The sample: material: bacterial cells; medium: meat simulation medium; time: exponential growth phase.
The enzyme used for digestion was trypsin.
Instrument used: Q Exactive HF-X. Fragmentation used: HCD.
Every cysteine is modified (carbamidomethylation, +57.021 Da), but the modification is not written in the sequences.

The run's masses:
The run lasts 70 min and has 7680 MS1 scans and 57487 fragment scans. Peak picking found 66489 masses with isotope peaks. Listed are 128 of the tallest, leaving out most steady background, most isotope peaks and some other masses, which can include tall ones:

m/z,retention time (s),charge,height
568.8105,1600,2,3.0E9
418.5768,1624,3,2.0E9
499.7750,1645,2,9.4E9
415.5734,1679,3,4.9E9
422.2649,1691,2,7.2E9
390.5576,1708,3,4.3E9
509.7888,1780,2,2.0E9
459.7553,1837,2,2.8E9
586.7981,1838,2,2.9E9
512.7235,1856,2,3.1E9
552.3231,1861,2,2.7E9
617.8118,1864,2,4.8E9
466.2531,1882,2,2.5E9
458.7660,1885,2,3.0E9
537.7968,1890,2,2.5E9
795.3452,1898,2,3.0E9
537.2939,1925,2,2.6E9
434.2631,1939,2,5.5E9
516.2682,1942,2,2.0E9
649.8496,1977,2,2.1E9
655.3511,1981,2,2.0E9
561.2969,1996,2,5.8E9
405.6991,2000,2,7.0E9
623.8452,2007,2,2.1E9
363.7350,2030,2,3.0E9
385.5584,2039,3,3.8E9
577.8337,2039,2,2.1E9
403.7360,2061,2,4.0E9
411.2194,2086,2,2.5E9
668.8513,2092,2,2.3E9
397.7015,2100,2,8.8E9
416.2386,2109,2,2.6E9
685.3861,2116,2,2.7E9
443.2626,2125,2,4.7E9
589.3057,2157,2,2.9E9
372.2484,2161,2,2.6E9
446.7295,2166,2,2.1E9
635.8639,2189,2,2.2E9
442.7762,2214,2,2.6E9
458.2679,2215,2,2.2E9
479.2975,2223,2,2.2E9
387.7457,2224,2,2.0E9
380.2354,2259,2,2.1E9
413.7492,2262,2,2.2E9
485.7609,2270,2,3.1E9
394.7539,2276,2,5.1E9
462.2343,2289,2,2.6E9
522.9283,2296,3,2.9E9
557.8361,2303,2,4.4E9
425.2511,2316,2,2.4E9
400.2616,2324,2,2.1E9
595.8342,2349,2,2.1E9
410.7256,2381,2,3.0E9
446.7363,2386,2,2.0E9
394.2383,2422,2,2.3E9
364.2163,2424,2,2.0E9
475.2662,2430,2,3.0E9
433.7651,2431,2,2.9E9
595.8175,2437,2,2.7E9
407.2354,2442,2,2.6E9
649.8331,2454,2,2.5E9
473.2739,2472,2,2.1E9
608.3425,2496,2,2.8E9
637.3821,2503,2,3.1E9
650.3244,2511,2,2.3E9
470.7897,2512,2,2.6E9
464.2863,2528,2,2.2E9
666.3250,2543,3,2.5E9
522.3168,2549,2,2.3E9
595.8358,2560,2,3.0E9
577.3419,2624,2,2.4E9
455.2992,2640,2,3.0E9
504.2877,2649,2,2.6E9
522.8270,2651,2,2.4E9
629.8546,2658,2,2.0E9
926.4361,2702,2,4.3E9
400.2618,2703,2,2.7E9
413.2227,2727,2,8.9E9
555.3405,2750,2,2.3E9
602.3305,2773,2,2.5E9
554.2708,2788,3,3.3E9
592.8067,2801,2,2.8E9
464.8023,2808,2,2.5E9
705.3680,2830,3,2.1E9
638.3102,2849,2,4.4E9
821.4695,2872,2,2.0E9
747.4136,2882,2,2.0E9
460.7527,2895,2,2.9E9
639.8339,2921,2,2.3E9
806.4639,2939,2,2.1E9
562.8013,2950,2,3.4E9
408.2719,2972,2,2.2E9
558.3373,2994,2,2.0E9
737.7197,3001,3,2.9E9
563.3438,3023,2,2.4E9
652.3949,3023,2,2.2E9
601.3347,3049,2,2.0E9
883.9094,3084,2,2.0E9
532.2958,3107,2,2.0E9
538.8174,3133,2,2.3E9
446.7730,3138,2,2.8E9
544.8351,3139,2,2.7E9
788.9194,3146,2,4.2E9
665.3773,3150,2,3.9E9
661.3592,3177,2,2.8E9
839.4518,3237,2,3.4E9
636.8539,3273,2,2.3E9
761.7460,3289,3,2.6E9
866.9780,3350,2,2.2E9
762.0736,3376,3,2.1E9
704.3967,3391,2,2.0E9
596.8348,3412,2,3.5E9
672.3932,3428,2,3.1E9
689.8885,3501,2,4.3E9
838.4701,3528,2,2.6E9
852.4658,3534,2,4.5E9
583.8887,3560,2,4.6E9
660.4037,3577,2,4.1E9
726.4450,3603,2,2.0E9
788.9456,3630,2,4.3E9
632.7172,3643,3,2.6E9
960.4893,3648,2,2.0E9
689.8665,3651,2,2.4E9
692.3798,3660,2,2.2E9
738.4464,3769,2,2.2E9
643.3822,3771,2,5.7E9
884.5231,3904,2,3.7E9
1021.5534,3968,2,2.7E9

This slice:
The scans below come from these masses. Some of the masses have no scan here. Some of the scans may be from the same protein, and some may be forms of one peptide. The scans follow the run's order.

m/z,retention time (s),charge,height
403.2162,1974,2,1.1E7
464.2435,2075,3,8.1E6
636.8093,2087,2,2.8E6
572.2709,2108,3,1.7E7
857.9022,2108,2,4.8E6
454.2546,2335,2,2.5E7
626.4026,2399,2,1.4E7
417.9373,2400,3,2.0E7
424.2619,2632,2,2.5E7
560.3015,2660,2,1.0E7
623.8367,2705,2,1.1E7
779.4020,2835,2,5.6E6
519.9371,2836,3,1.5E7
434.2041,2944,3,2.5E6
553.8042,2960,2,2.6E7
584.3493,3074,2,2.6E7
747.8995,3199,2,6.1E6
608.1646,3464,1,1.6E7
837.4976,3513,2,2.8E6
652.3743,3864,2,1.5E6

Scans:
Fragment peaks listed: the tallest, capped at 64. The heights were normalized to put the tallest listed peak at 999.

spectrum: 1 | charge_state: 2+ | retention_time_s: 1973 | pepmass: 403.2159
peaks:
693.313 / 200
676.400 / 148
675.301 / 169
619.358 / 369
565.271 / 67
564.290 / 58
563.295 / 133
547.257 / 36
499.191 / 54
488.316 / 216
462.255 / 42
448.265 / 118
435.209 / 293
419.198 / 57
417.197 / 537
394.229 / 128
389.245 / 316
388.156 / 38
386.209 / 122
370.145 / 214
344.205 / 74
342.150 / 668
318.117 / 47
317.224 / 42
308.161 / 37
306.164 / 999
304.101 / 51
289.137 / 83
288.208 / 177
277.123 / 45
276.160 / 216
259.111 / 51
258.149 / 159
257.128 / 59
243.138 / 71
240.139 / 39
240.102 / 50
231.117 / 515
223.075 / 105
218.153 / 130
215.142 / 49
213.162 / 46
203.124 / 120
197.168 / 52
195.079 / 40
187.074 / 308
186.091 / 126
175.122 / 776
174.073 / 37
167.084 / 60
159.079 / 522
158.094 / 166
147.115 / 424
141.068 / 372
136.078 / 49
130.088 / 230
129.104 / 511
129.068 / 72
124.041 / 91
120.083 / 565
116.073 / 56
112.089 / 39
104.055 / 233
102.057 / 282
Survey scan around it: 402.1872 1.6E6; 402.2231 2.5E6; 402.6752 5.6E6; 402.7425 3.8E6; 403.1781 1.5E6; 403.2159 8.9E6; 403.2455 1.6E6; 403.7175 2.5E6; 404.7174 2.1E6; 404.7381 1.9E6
Peak identities: 102.057 = imm. E | 104.055 = imm. M | 129.104 = y(1)-H2O | 130.088 = y(1)-NH3 | 147.115 = y(1) | 159.079 = a(2) | 187.074 = b(2) | 258.149 = y(2)-H2O | 276.160 = y(2) | 318.117 = b(3) | 344.205 = internal MVL | 389.245 = y(3) | 488.316 = y(4) | 619.358 = y(5)
ID: GEMVLEK
Estimated probability: 98%
Protein: RNA helicase (deaD, A0A1D2KMV1)

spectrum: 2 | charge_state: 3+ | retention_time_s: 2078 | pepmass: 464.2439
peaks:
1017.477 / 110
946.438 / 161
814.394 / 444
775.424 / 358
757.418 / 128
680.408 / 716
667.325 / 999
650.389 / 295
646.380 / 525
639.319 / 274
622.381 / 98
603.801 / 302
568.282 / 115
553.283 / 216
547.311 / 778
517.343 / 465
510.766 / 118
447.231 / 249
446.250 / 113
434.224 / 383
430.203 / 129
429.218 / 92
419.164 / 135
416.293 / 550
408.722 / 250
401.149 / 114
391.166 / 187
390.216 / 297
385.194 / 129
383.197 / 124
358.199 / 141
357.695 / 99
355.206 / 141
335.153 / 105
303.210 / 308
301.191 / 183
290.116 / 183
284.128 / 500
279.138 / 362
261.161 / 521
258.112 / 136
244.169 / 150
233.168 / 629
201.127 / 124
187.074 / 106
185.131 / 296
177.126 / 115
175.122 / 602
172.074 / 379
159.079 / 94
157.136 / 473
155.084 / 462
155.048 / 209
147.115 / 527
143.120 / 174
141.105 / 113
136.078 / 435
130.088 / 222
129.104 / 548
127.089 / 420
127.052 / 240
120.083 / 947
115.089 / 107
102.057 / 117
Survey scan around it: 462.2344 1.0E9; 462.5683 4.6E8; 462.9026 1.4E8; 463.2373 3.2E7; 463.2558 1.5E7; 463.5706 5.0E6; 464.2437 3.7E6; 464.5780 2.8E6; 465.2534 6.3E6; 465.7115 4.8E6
Peak identities: 129.104 = y(1)-H2O | 130.088 = y(1)-NH3 | 136.078 = imm. Y | 147.115 = y(1) | 157.136 = a(2) | 185.131 = b(2) | 261.161 = y(2) | 510.766 = y(8)++ | 568.282 = y(9)++ | 603.801 = y(10)++ | 639.319 = y(11)++
ID: LAADIYRPDDNK
Estimated probability: 90%
Protein: Acyl esterase (CNY62_05980, A0A1D2M052)

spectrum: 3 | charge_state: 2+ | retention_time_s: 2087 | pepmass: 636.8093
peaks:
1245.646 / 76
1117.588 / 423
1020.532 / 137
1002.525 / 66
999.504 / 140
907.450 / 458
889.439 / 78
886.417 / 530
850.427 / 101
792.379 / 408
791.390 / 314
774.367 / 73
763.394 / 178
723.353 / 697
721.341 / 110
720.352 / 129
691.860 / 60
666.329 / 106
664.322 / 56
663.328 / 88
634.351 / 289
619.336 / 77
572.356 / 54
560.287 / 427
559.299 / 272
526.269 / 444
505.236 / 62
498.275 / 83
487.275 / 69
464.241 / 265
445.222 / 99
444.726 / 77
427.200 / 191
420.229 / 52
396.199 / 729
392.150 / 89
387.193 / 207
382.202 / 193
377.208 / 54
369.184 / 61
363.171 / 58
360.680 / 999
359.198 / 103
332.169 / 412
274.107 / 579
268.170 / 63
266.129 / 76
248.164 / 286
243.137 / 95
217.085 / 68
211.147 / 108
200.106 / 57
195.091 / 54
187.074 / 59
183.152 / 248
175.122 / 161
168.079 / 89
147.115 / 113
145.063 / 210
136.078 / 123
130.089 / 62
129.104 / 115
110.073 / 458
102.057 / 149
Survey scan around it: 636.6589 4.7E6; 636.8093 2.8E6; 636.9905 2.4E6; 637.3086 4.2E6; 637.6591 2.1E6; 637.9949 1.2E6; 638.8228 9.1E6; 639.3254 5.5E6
Peak identities: 102.057 = imm. E | 136.078 = imm. Y | 145.063 = b(2) | 175.122 = y(1) | 274.107 = b(3) | 359.198 = a(4) | 369.184 = b(4)-H2O | 387.193 = b(4) | 560.287 = y(5) | 723.353 = y(6) | 886.417 = y(7) | 999.504 = y(8)
ID: SGELYYGEQAR
Estimated probability: 99%
Protein: Acyl esterase (CNY62_05980, A0A1D2M052)

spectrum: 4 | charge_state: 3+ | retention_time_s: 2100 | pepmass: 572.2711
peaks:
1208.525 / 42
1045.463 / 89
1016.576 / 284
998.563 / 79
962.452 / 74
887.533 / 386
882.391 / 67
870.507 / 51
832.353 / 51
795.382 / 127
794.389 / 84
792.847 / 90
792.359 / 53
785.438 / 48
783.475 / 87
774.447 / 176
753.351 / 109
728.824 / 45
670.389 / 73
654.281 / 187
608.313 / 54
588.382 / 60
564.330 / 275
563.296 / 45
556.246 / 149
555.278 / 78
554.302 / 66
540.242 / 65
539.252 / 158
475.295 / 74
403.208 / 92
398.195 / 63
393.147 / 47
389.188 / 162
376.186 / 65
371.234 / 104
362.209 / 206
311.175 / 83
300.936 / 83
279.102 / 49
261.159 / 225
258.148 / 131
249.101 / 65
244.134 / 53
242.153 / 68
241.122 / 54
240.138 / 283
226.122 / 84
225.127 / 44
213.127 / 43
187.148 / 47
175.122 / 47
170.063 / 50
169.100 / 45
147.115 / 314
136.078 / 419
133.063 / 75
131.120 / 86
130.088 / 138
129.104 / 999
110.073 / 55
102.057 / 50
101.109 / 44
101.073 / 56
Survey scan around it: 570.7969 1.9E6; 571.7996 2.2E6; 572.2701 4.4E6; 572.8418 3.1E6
Peak identities: 101.073 = imm. Q | 101.109 = imm. K | 102.057 = imm. E | 110.073 = imm. H | 129.104 = y(1)-H2O | 130.088 = y(1)-NH3 | 136.078 = imm. Y | 147.115 = y(1) | 225.127 = b(2)-NH3 | 242.153 = b(2) | 244.134 = y(2)-NH3 | 261.159 = y(2) | 376.186 = y(3) | 393.147 = internal YDN | 539.252 = y(4) | 654.281 = y(5) | 753.351 = y(6) | 792.359 = y(12)-H2O++ | 792.847 = y(12)-NH3++ | 882.391 = y(7) | 962.452 = b(7) | 1045.463 = y(8) | 1208.525 = y(9)
ID: IQQHYYEVDYDNK
Estimated probability: 99%
Protein: RNA helicase (deaD, A0A1D2KMV1)
Likely also present: KELGEIISQK/2 at m/z 572.84, with 258.148 = b(2) | 362.209 = y(3) | 371.234 = b(3) | 475.295 = y(4) | 588.382 = y(5) | 670.389 = b(6) | 774.447 = y(7) | 783.475 = b(7) | 870.507 = b(8) | 887.533 = y(8) | 998.563 = b(9) | 1016.576 = y(9)

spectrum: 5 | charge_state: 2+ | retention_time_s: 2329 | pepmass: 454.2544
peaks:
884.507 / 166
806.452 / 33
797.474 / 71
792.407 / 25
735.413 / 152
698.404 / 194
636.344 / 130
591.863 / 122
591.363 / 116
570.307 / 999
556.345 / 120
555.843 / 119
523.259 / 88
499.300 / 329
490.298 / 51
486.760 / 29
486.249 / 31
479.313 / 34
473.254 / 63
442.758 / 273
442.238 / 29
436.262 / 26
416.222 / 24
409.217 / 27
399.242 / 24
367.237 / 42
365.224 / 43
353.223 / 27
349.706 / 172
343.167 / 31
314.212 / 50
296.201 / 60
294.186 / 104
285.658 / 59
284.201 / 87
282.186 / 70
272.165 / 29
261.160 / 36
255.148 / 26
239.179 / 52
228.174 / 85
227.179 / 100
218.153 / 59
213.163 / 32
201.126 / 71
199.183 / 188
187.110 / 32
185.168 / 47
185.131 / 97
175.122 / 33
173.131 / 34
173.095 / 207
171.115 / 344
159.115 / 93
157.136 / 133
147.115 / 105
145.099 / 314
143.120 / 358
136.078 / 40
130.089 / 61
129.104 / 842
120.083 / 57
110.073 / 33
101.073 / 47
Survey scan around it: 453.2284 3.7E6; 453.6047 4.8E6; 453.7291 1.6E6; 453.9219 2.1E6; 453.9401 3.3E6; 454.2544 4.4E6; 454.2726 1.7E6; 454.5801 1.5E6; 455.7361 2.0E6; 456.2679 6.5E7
Peak identities: 120.083 = imm. F | 129.104 = y(1)-H2O | 130.089 = y(1)-NH3 | 145.099 = a(2) | 147.115 = y(1) | 173.095 = b(2) | 272.165 = b(3) | 294.186 = y(2) | 367.237 = b(4)-H2O | 409.217 = y(3) | 499.300 = b(5) | 523.259 = y(4) | 636.344 = y(5) | 735.413 = y(6) | 806.452 = y(7)
ID: TAVINDFK
Estimated probability: 99%
Protein: RNA helicase (deaD, A0A1D2KMV1)

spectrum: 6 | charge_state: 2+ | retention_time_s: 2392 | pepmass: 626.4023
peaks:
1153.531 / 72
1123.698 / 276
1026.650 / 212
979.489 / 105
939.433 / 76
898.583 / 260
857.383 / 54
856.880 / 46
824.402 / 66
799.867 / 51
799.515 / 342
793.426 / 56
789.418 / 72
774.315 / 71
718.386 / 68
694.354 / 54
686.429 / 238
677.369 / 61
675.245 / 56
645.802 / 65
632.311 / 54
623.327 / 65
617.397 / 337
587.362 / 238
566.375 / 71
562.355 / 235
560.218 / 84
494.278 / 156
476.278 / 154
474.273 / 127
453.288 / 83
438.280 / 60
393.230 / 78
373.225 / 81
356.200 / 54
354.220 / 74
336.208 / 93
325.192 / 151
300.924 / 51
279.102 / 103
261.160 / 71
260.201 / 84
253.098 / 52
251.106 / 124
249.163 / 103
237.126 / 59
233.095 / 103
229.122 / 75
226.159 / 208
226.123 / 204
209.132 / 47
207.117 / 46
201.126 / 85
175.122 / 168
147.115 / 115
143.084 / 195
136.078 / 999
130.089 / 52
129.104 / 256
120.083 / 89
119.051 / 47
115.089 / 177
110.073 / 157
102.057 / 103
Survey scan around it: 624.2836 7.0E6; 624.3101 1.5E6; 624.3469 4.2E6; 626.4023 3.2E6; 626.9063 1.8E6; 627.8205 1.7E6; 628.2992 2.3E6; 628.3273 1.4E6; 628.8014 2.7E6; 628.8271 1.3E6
Peak identities: 175.122 = y(1) | 209.132 = b(2)-NH3 | 226.159 = b(2) | 325.192 = internal PQV | 336.208 = b(3)-H2O | 354.220 = b(3) | 356.200 = y(3)-NH3 | 373.225 = y(3) | 438.280 = internal PQVL | 453.288 = b(4) | 474.273 = y(4) | 562.355 = y(10)++ | 566.375 = b(5) | 587.362 = y(5) | 617.397 = prec-H2O++ | 686.429 = y(6) | 799.515 = y(7) | 898.583 = y(8) | 1026.650 = y(9) | 1123.698 = y(10)
ID: KPQVLVLTPTR
Estimated probability: 99%
Protein: RNA helicase (deaD, A0A1D2KMV1)

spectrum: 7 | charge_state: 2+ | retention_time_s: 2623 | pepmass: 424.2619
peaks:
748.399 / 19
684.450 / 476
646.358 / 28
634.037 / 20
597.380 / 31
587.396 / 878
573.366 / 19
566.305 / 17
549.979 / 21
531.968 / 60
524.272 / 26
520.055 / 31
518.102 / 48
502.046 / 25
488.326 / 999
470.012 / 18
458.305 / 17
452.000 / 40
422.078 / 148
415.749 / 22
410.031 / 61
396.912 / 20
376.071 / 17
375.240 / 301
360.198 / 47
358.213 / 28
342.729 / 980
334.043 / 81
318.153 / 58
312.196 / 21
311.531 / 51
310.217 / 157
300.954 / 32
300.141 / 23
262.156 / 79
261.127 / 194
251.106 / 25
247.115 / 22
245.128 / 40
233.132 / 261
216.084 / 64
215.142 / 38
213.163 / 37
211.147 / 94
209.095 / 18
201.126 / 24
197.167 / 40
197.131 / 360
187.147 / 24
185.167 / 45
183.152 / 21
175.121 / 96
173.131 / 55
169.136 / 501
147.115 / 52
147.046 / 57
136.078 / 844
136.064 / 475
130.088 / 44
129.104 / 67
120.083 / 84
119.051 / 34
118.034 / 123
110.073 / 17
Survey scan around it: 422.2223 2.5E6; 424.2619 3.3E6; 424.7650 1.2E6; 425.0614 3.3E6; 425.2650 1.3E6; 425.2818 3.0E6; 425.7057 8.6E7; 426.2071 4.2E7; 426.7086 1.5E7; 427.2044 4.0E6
Peak identities: 136.078 = imm. Y | 169.136 = internal PV-CO | 173.131 = internal LS-CO | 175.121 = y(1) | 185.167 = internal VL-CO | 197.131 = internal PV | 201.126 = internal LS | 213.163 = internal VL | 233.132 = a(2) | 245.128 = y(2)-NH3 | 261.127 = b(2) | 262.156 = y(2) | 310.217 = internal PVL | 342.729 = y(6)++ | 358.213 = y(3)-NH3 | 360.198 = b(3) | 375.240 = y(3) | 415.749 = prec-NH3++ | 488.326 = y(4) | 587.396 = y(5) | 684.450 = y(6)
ID: YPVLLSR
Estimated probability: 99%
Protein: Acyl esterase (CNY62_05980, A0A1D2M052)

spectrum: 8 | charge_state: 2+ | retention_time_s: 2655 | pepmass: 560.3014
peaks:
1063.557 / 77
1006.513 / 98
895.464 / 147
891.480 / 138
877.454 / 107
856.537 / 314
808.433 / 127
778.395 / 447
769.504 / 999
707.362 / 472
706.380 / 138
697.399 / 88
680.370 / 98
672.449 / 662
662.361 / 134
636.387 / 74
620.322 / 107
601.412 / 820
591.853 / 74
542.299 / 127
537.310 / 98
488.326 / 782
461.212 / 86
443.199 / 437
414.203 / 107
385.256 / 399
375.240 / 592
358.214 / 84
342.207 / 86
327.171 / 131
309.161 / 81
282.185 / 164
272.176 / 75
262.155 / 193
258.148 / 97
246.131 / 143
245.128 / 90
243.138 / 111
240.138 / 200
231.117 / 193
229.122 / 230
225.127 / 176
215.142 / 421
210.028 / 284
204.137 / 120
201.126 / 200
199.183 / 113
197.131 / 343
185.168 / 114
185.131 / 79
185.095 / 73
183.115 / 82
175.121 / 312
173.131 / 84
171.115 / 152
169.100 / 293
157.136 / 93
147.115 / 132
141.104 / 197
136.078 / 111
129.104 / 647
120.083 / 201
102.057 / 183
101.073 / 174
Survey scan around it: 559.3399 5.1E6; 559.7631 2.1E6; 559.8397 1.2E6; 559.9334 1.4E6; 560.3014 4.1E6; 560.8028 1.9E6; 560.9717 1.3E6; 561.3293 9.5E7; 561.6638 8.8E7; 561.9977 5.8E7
Peak identities: 120.083 = imm. F | 175.121 = y(1) | 201.126 = a(2) | 229.122 = b(2) | 272.176 = y(2) | 342.207 = b(3) | 620.322 = y(5) | 707.362 = y(6) | 778.395 = y(7) | 891.480 = y(8) | 1006.513 = y(9)
ID: LDIASSNFPR
Estimated probability: 90%
Protein: Acyl esterase (CNY62_05980, A0A1D2M052)

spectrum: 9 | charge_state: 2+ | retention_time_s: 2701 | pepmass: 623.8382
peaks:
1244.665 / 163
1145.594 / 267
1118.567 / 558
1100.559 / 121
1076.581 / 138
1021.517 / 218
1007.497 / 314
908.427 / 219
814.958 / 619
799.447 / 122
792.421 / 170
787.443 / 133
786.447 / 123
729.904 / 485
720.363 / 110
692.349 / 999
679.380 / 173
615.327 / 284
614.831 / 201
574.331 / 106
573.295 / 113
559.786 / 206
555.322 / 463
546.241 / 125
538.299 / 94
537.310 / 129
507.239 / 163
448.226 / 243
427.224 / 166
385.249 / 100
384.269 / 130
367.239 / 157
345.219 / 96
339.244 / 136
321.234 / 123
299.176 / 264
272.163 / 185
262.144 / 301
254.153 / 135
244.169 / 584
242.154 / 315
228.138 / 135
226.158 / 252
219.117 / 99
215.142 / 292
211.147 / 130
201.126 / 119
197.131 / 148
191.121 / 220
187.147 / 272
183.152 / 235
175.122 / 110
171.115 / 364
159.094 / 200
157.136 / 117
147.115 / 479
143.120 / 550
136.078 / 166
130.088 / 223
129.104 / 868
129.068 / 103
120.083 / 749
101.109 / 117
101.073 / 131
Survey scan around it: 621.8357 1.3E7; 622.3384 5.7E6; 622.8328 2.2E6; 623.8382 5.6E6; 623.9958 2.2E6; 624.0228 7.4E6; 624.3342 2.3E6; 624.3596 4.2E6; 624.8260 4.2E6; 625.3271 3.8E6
Peak identities: 101.109 = a(1) | 120.083 = imm. F | 129.104 = y(1)-H2O | 130.088 = y(1)-NH3 | 147.115 = y(1) | 159.094 = imm. W | 226.158 = b(2) | 262.144 = y(2) | 321.234 = b(3)-H2O | 339.244 = b(3) | 427.224 = internal PLTD | 448.226 = y(3) | 537.310 = b(5)-H2O | 538.299 = b(5)-NH3 | 546.241 = internal DPFW | 555.322 = b(5) | 559.786 = y(9)++ | 614.831 = prec-H2O++ | 615.327 = prec-NH3++ | 692.349 = y(5) | 799.447 = b(7) | 908.427 = y(7) | 1021.517 = y(8) | 1100.559 = b(9) | 1118.567 = y(9)
ID: KPLTDPFWDK
Estimated probability: 99%
Protein: Acyl esterase (CNY62_05980, A0A1D2M052)
Likely also present: AGIGITLVDDKNVQTTPK/3 at m/z 624.02, with 129.068 = b(2) | 242.154 = b(3) | 244.169 = y(2) | 299.176 = b(4) | 345.219 = y(3) | 574.331 = y(5) | 787.443 = y(7) | 1145.594 = y(10) | 1244.665 = y(11)

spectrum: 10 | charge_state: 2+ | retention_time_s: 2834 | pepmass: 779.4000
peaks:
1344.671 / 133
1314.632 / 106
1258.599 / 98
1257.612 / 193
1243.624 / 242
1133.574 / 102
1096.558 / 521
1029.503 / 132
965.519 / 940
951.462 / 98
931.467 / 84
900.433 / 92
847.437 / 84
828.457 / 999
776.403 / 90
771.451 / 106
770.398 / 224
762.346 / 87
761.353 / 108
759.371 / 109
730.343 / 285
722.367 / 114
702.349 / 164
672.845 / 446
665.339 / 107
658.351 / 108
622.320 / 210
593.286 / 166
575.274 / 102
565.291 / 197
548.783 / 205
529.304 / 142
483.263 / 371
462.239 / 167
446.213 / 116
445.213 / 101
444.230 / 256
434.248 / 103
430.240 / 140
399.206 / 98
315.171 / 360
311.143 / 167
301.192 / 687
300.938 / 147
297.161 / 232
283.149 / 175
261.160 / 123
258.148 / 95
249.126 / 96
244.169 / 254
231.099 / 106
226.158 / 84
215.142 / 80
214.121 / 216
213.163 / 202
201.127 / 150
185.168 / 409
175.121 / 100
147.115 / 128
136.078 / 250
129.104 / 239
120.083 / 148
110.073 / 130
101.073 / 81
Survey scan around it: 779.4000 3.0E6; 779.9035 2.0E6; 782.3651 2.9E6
Peak identities: 110.073 = imm. H | 120.083 = imm. F | 129.104 = y(1)-H2O | 147.115 = y(1) | 201.127 = internal VT | 214.121 = b(3) | 226.158 = y(2)-H2O | 244.169 = y(2) | 249.126 = internal TF | 258.148 = internal GVT | 297.161 = b(4)-H2O | 301.192 = y(3) | 315.171 = b(4) | 430.240 = y(4) | 434.248 = a(5) | 444.230 = b(5)-H2O | 462.239 = b(5) | 483.263 = y(9)++ | 529.304 = y(5) | 548.783 = y(10)++ | 565.291 = a(6) | 575.274 = b(6)-H2O | 593.286 = b(6) | 622.320 = y(11)++ | 658.351 = y(6) | 672.845 = y(12)++ | 702.349 = a(7) | 730.343 = b(7) | 770.398 = prec-H2O++ | 828.457 = y(8) | 965.519 = y(9) | 1029.503 = b(10) | 1096.558 = y(10) | 1243.624 = y(11) | 1257.612 = b(12) | 1314.632 = b(13) | 1344.671 = y(12)
ID: GGVTFMHGLEVEGPK
Estimated probability: 99%
Protein: Acyl esterase (CNY62_05980, A0A1D2M052)

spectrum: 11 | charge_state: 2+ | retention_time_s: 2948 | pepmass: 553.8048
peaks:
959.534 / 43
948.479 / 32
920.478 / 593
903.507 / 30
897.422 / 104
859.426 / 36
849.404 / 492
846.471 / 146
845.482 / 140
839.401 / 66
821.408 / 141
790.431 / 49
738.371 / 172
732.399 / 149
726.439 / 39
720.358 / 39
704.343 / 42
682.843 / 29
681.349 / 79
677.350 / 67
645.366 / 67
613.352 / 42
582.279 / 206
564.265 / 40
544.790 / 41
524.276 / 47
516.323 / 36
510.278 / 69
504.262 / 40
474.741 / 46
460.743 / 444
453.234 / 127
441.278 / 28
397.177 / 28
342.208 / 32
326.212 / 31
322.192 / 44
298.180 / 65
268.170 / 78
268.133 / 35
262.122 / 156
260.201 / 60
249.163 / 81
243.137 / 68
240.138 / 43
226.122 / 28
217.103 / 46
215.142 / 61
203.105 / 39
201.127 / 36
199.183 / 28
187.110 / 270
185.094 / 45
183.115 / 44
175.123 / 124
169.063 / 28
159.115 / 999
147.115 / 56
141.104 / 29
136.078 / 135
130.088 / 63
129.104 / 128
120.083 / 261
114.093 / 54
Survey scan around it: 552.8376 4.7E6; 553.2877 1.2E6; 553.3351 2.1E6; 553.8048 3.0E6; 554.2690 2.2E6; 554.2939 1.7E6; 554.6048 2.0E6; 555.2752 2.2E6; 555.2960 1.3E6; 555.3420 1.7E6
Peak identities: 120.083 = imm. F | 175.123 = y(1) | 262.122 = b(2) | 516.323 = y(4) | 645.366 = y(5) | 732.399 = y(6) | 845.482 = y(7) | 959.534 = y(8)
ID: FNLSEEIVR
Estimated probability: 90%
Protein: RNA helicase (deaD, A0A1D2KMV1)

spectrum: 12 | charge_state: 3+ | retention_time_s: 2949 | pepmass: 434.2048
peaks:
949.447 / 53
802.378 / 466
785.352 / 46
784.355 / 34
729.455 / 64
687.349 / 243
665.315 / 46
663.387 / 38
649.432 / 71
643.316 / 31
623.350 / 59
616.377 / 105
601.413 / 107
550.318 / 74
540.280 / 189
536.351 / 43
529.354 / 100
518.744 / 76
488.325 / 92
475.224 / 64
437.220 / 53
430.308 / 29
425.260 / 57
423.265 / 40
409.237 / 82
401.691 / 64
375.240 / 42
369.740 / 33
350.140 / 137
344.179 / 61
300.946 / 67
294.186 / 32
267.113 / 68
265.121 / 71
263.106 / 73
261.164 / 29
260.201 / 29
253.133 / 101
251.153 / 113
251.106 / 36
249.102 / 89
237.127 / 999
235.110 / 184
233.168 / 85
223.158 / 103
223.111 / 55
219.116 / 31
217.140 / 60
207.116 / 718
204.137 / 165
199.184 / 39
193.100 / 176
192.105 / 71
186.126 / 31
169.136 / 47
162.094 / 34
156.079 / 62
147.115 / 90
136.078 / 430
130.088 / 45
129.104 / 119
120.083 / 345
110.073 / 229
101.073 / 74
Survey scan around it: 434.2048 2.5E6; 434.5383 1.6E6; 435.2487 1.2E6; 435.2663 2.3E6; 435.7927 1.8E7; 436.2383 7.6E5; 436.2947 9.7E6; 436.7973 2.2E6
Peak identities: 110.073 = imm. H | 120.083 = imm. F | 136.078 = imm. Y | 156.079 = y(1) | 207.116 = internal SF-CO | 223.111 = internal YS-CO | 235.110 = internal SF | 237.127 = a(2) | 251.106 = internal YS | 253.133 = y(2) | 263.106 = internal FD | 265.121 = b(2) | 344.179 = y(5)++ | 350.140 = internal SFD | 401.691 = y(6)++ | 409.237 = y(3) | 475.224 = y(7)++ | 518.744 = y(8)++ | 540.280 = y(4) | 687.349 = y(5) | 785.352 = y(6)-NH3 | 802.378 = y(6) | 949.447 = y(7)
ID: TYSFDFMRPH
Estimated probability: 99%
Protein: Acyl esterase (CNY62_05980, A0A1D2M052)

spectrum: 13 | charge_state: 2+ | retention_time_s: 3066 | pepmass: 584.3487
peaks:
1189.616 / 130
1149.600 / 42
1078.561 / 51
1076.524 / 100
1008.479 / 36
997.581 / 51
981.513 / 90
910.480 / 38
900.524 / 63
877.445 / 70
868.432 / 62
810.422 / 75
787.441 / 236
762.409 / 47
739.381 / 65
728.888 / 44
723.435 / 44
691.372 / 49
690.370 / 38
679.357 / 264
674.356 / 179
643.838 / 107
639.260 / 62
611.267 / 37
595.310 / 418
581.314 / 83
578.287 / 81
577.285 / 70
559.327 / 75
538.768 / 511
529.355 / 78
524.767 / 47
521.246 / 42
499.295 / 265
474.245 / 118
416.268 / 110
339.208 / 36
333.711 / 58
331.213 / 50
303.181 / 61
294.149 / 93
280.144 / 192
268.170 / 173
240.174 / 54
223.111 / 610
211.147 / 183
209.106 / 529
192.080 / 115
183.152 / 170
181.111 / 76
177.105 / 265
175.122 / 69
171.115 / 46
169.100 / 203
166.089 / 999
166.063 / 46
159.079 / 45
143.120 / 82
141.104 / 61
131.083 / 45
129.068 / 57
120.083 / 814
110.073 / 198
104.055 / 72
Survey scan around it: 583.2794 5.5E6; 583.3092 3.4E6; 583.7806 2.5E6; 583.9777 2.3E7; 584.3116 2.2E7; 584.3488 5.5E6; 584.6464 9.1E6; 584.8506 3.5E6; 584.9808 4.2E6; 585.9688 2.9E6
Peak identities: 143.120 = a(2) | 171.115 = b(2) | 175.122 = y(1) | 240.174 = a(3) | 268.170 = b(3) | 499.295 = y(9)++ | 559.327 = y(5) | 674.356 = y(6) | 787.441 = y(7) | 900.524 = y(8) | 997.581 = y(9)
ID: GLPLIDSTPVR
Estimated probability: 90%
Protein: Acyl esterase (CNY62_05980, A0A1D2M052)

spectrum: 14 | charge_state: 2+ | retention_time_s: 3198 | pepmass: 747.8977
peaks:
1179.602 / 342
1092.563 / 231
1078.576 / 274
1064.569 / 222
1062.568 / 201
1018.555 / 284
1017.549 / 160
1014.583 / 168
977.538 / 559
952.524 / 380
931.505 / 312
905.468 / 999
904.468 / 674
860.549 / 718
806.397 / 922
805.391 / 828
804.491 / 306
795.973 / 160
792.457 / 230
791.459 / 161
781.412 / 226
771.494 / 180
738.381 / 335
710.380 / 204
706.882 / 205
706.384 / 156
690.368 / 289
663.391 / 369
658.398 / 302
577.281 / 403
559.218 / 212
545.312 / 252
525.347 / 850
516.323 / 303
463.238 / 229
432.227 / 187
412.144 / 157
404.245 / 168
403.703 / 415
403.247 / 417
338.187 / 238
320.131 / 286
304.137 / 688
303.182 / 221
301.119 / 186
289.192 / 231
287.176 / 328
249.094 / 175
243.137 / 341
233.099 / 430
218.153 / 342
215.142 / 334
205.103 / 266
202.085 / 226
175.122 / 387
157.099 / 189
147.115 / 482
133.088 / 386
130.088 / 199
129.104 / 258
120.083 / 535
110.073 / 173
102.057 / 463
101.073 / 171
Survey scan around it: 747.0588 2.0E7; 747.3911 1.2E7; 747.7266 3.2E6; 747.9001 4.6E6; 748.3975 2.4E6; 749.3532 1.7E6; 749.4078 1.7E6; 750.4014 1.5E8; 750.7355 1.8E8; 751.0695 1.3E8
Peak identities: 120.083 = imm. F | 129.104 = y(1)-H2O | 130.088 = y(1)-NH3 | 147.115 = y(1) | 205.103 = a(2) | 233.099 = b(2) | 304.137 = b(3) | 320.131 = internal ATM(ox) | 525.347 = y(5) | 931.505 = y(9) | 1014.583 = y(10)-CH4SO | 1078.576 = y(10)
ID: TMALFSATM(ox)PPAIK
Estimated probability: 90%
Protein: RNA helicase (deaD, A0A1D2KMV1)

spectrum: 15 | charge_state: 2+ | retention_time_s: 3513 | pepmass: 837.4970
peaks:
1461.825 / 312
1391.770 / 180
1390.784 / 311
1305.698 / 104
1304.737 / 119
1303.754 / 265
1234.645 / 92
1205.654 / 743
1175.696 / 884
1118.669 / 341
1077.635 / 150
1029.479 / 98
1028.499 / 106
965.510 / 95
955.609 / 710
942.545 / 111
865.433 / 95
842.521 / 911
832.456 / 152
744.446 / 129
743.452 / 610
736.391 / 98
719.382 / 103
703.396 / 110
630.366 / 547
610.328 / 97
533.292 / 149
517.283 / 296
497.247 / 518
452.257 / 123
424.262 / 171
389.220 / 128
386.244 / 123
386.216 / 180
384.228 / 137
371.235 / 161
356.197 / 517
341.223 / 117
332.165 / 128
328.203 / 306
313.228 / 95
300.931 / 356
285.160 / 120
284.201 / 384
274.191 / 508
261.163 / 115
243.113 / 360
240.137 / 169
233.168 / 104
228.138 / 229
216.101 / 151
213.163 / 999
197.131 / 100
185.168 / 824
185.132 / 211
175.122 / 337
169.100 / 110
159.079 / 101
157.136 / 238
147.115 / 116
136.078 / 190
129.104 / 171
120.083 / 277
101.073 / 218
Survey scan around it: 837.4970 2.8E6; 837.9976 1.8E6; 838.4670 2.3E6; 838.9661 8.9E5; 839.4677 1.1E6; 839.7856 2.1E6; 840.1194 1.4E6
Peak identities: 101.073 = imm. Q | 136.078 = imm. Y | 157.136 = internal LA-CO | 159.079 = internal AS | 175.122 = y(1) | 185.132 = internal LA | 185.168 = a(2) | 213.163 = b(2) | 216.101 = internal SQ | 274.191 = y(2) | 284.201 = b(3) | 371.235 = b(4) | 389.220 = y(3) | 517.283 = y(4) | 630.366 = y(5) | 719.382 = b(7) | 743.452 = y(6) | 842.521 = y(7) | 955.609 = y(8) | 1118.669 = y(9) | 1175.696 = y(10) | 1303.754 = y(11) | 1390.784 = y(12) | 1461.825 = y(13)
ID: VLASQGYIVILQDVR
Estimated probability: 99%
Protein: Acyl esterase (CNY62_05980, A0A1D2M052)

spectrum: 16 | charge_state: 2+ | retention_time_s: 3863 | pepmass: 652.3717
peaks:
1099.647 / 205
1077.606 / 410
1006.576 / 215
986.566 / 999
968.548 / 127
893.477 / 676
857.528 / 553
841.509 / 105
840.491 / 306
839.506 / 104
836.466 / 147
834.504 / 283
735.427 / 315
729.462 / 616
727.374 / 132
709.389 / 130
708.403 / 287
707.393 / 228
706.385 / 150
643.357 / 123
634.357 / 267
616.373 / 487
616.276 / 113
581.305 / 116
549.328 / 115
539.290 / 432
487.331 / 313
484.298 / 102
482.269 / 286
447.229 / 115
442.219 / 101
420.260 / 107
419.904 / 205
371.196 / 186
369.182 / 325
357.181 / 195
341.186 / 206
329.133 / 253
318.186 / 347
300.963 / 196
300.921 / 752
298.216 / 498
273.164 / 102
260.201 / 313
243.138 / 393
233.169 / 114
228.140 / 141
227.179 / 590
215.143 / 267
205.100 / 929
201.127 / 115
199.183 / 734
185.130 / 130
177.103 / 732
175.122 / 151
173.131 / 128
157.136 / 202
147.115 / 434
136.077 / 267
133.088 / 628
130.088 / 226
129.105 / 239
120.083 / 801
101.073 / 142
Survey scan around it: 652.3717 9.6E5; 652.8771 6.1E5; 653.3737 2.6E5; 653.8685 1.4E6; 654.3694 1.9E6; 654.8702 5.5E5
Peak identities: 101.073 = imm. Q | 120.083 = imm. F | 129.105 = y(1)-H2O | 130.088 = y(1)-NH3 | 147.115 = y(1) | 177.103 = a(2) | 205.100 = b(2) | 260.201 = y(2) | 318.186 = b(3) | 357.181 = internal IEN | 371.196 = internal IEQ | 420.260 = y(7)-H2O++ | 447.229 = b(4) | 487.331 = y(4) | 616.373 = y(5) | 729.462 = y(6) | 839.506 = y(7)-H2O | 840.491 = y(7)-NH3 | 857.528 = y(7) | 968.548 = y(8)-H2O | 986.566 = y(8) | 1099.647 = y(9)
ID: GFIEQIENIIK
Estimated probability: 99%
Protein: RNA helicase (deaD, A0A1D2KMV1)

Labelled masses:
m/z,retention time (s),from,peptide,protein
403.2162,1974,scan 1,GEMVLEK,deaD
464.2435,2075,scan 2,LAADIYRPDDNK,Acyl esterase (A0A1D2M052)
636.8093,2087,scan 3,SGELYYGEQAR,Acyl esterase (A0A1D2M052)
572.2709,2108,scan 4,IQQHYYEVDYDNK,deaD
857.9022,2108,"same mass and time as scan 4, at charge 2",IQQHYYEVDYDNK,deaD
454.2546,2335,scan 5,TAVINDFK,deaD
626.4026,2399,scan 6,KPQVLVLTPTR,deaD
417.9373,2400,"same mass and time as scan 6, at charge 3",KPQVLVLTPTR,deaD
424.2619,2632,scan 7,YPVLLSR,Acyl esterase (A0A1D2M052)
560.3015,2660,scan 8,LDIASSNFPR,Acyl esterase (A0A1D2M052)
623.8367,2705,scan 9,KPLTDPFWDK,Acyl esterase (A0A1D2M052)
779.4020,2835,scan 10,GGVTFMHGLEVEGPK,Acyl esterase (A0A1D2M052)
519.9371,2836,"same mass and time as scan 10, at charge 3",GGVTFMHGLEVEGPK,Acyl esterase (A0A1D2M052)
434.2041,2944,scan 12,TYSFDFMRPH,Acyl esterase (A0A1D2M052)
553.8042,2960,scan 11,FNLSEEIVR,deaD
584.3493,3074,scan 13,GLPLIDSTPVR,Acyl esterase (A0A1D2M052)
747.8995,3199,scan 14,TMALFSATM(ox)PPAIK,deaD
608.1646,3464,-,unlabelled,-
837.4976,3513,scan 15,VLASQGYIVILQDVR,Acyl esterase (A0A1D2M052)
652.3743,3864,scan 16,GFIEQIENIIK,deaD

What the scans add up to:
- Scans 1, 4, 5, 6, 11, 14 and 16: 7 peptides of RNA helicase (deaD, A0A1D2KMV1). These scans cover residues 9-17, 72-82, 162-172, 179-192, 217-229, 282-289 and 457-463 of its 495 residues.
- Scans 2, 3, 7, 8, 9, 10, 12, 13 and 15: 9 peptides of Acyl esterase (CNY62_05980, A0A1D2M052). These scans cover residues 19-30, 32-38, 44-68, 223-232, 290-300, 317-327, 384-398 and 495-504 of its 545 residues.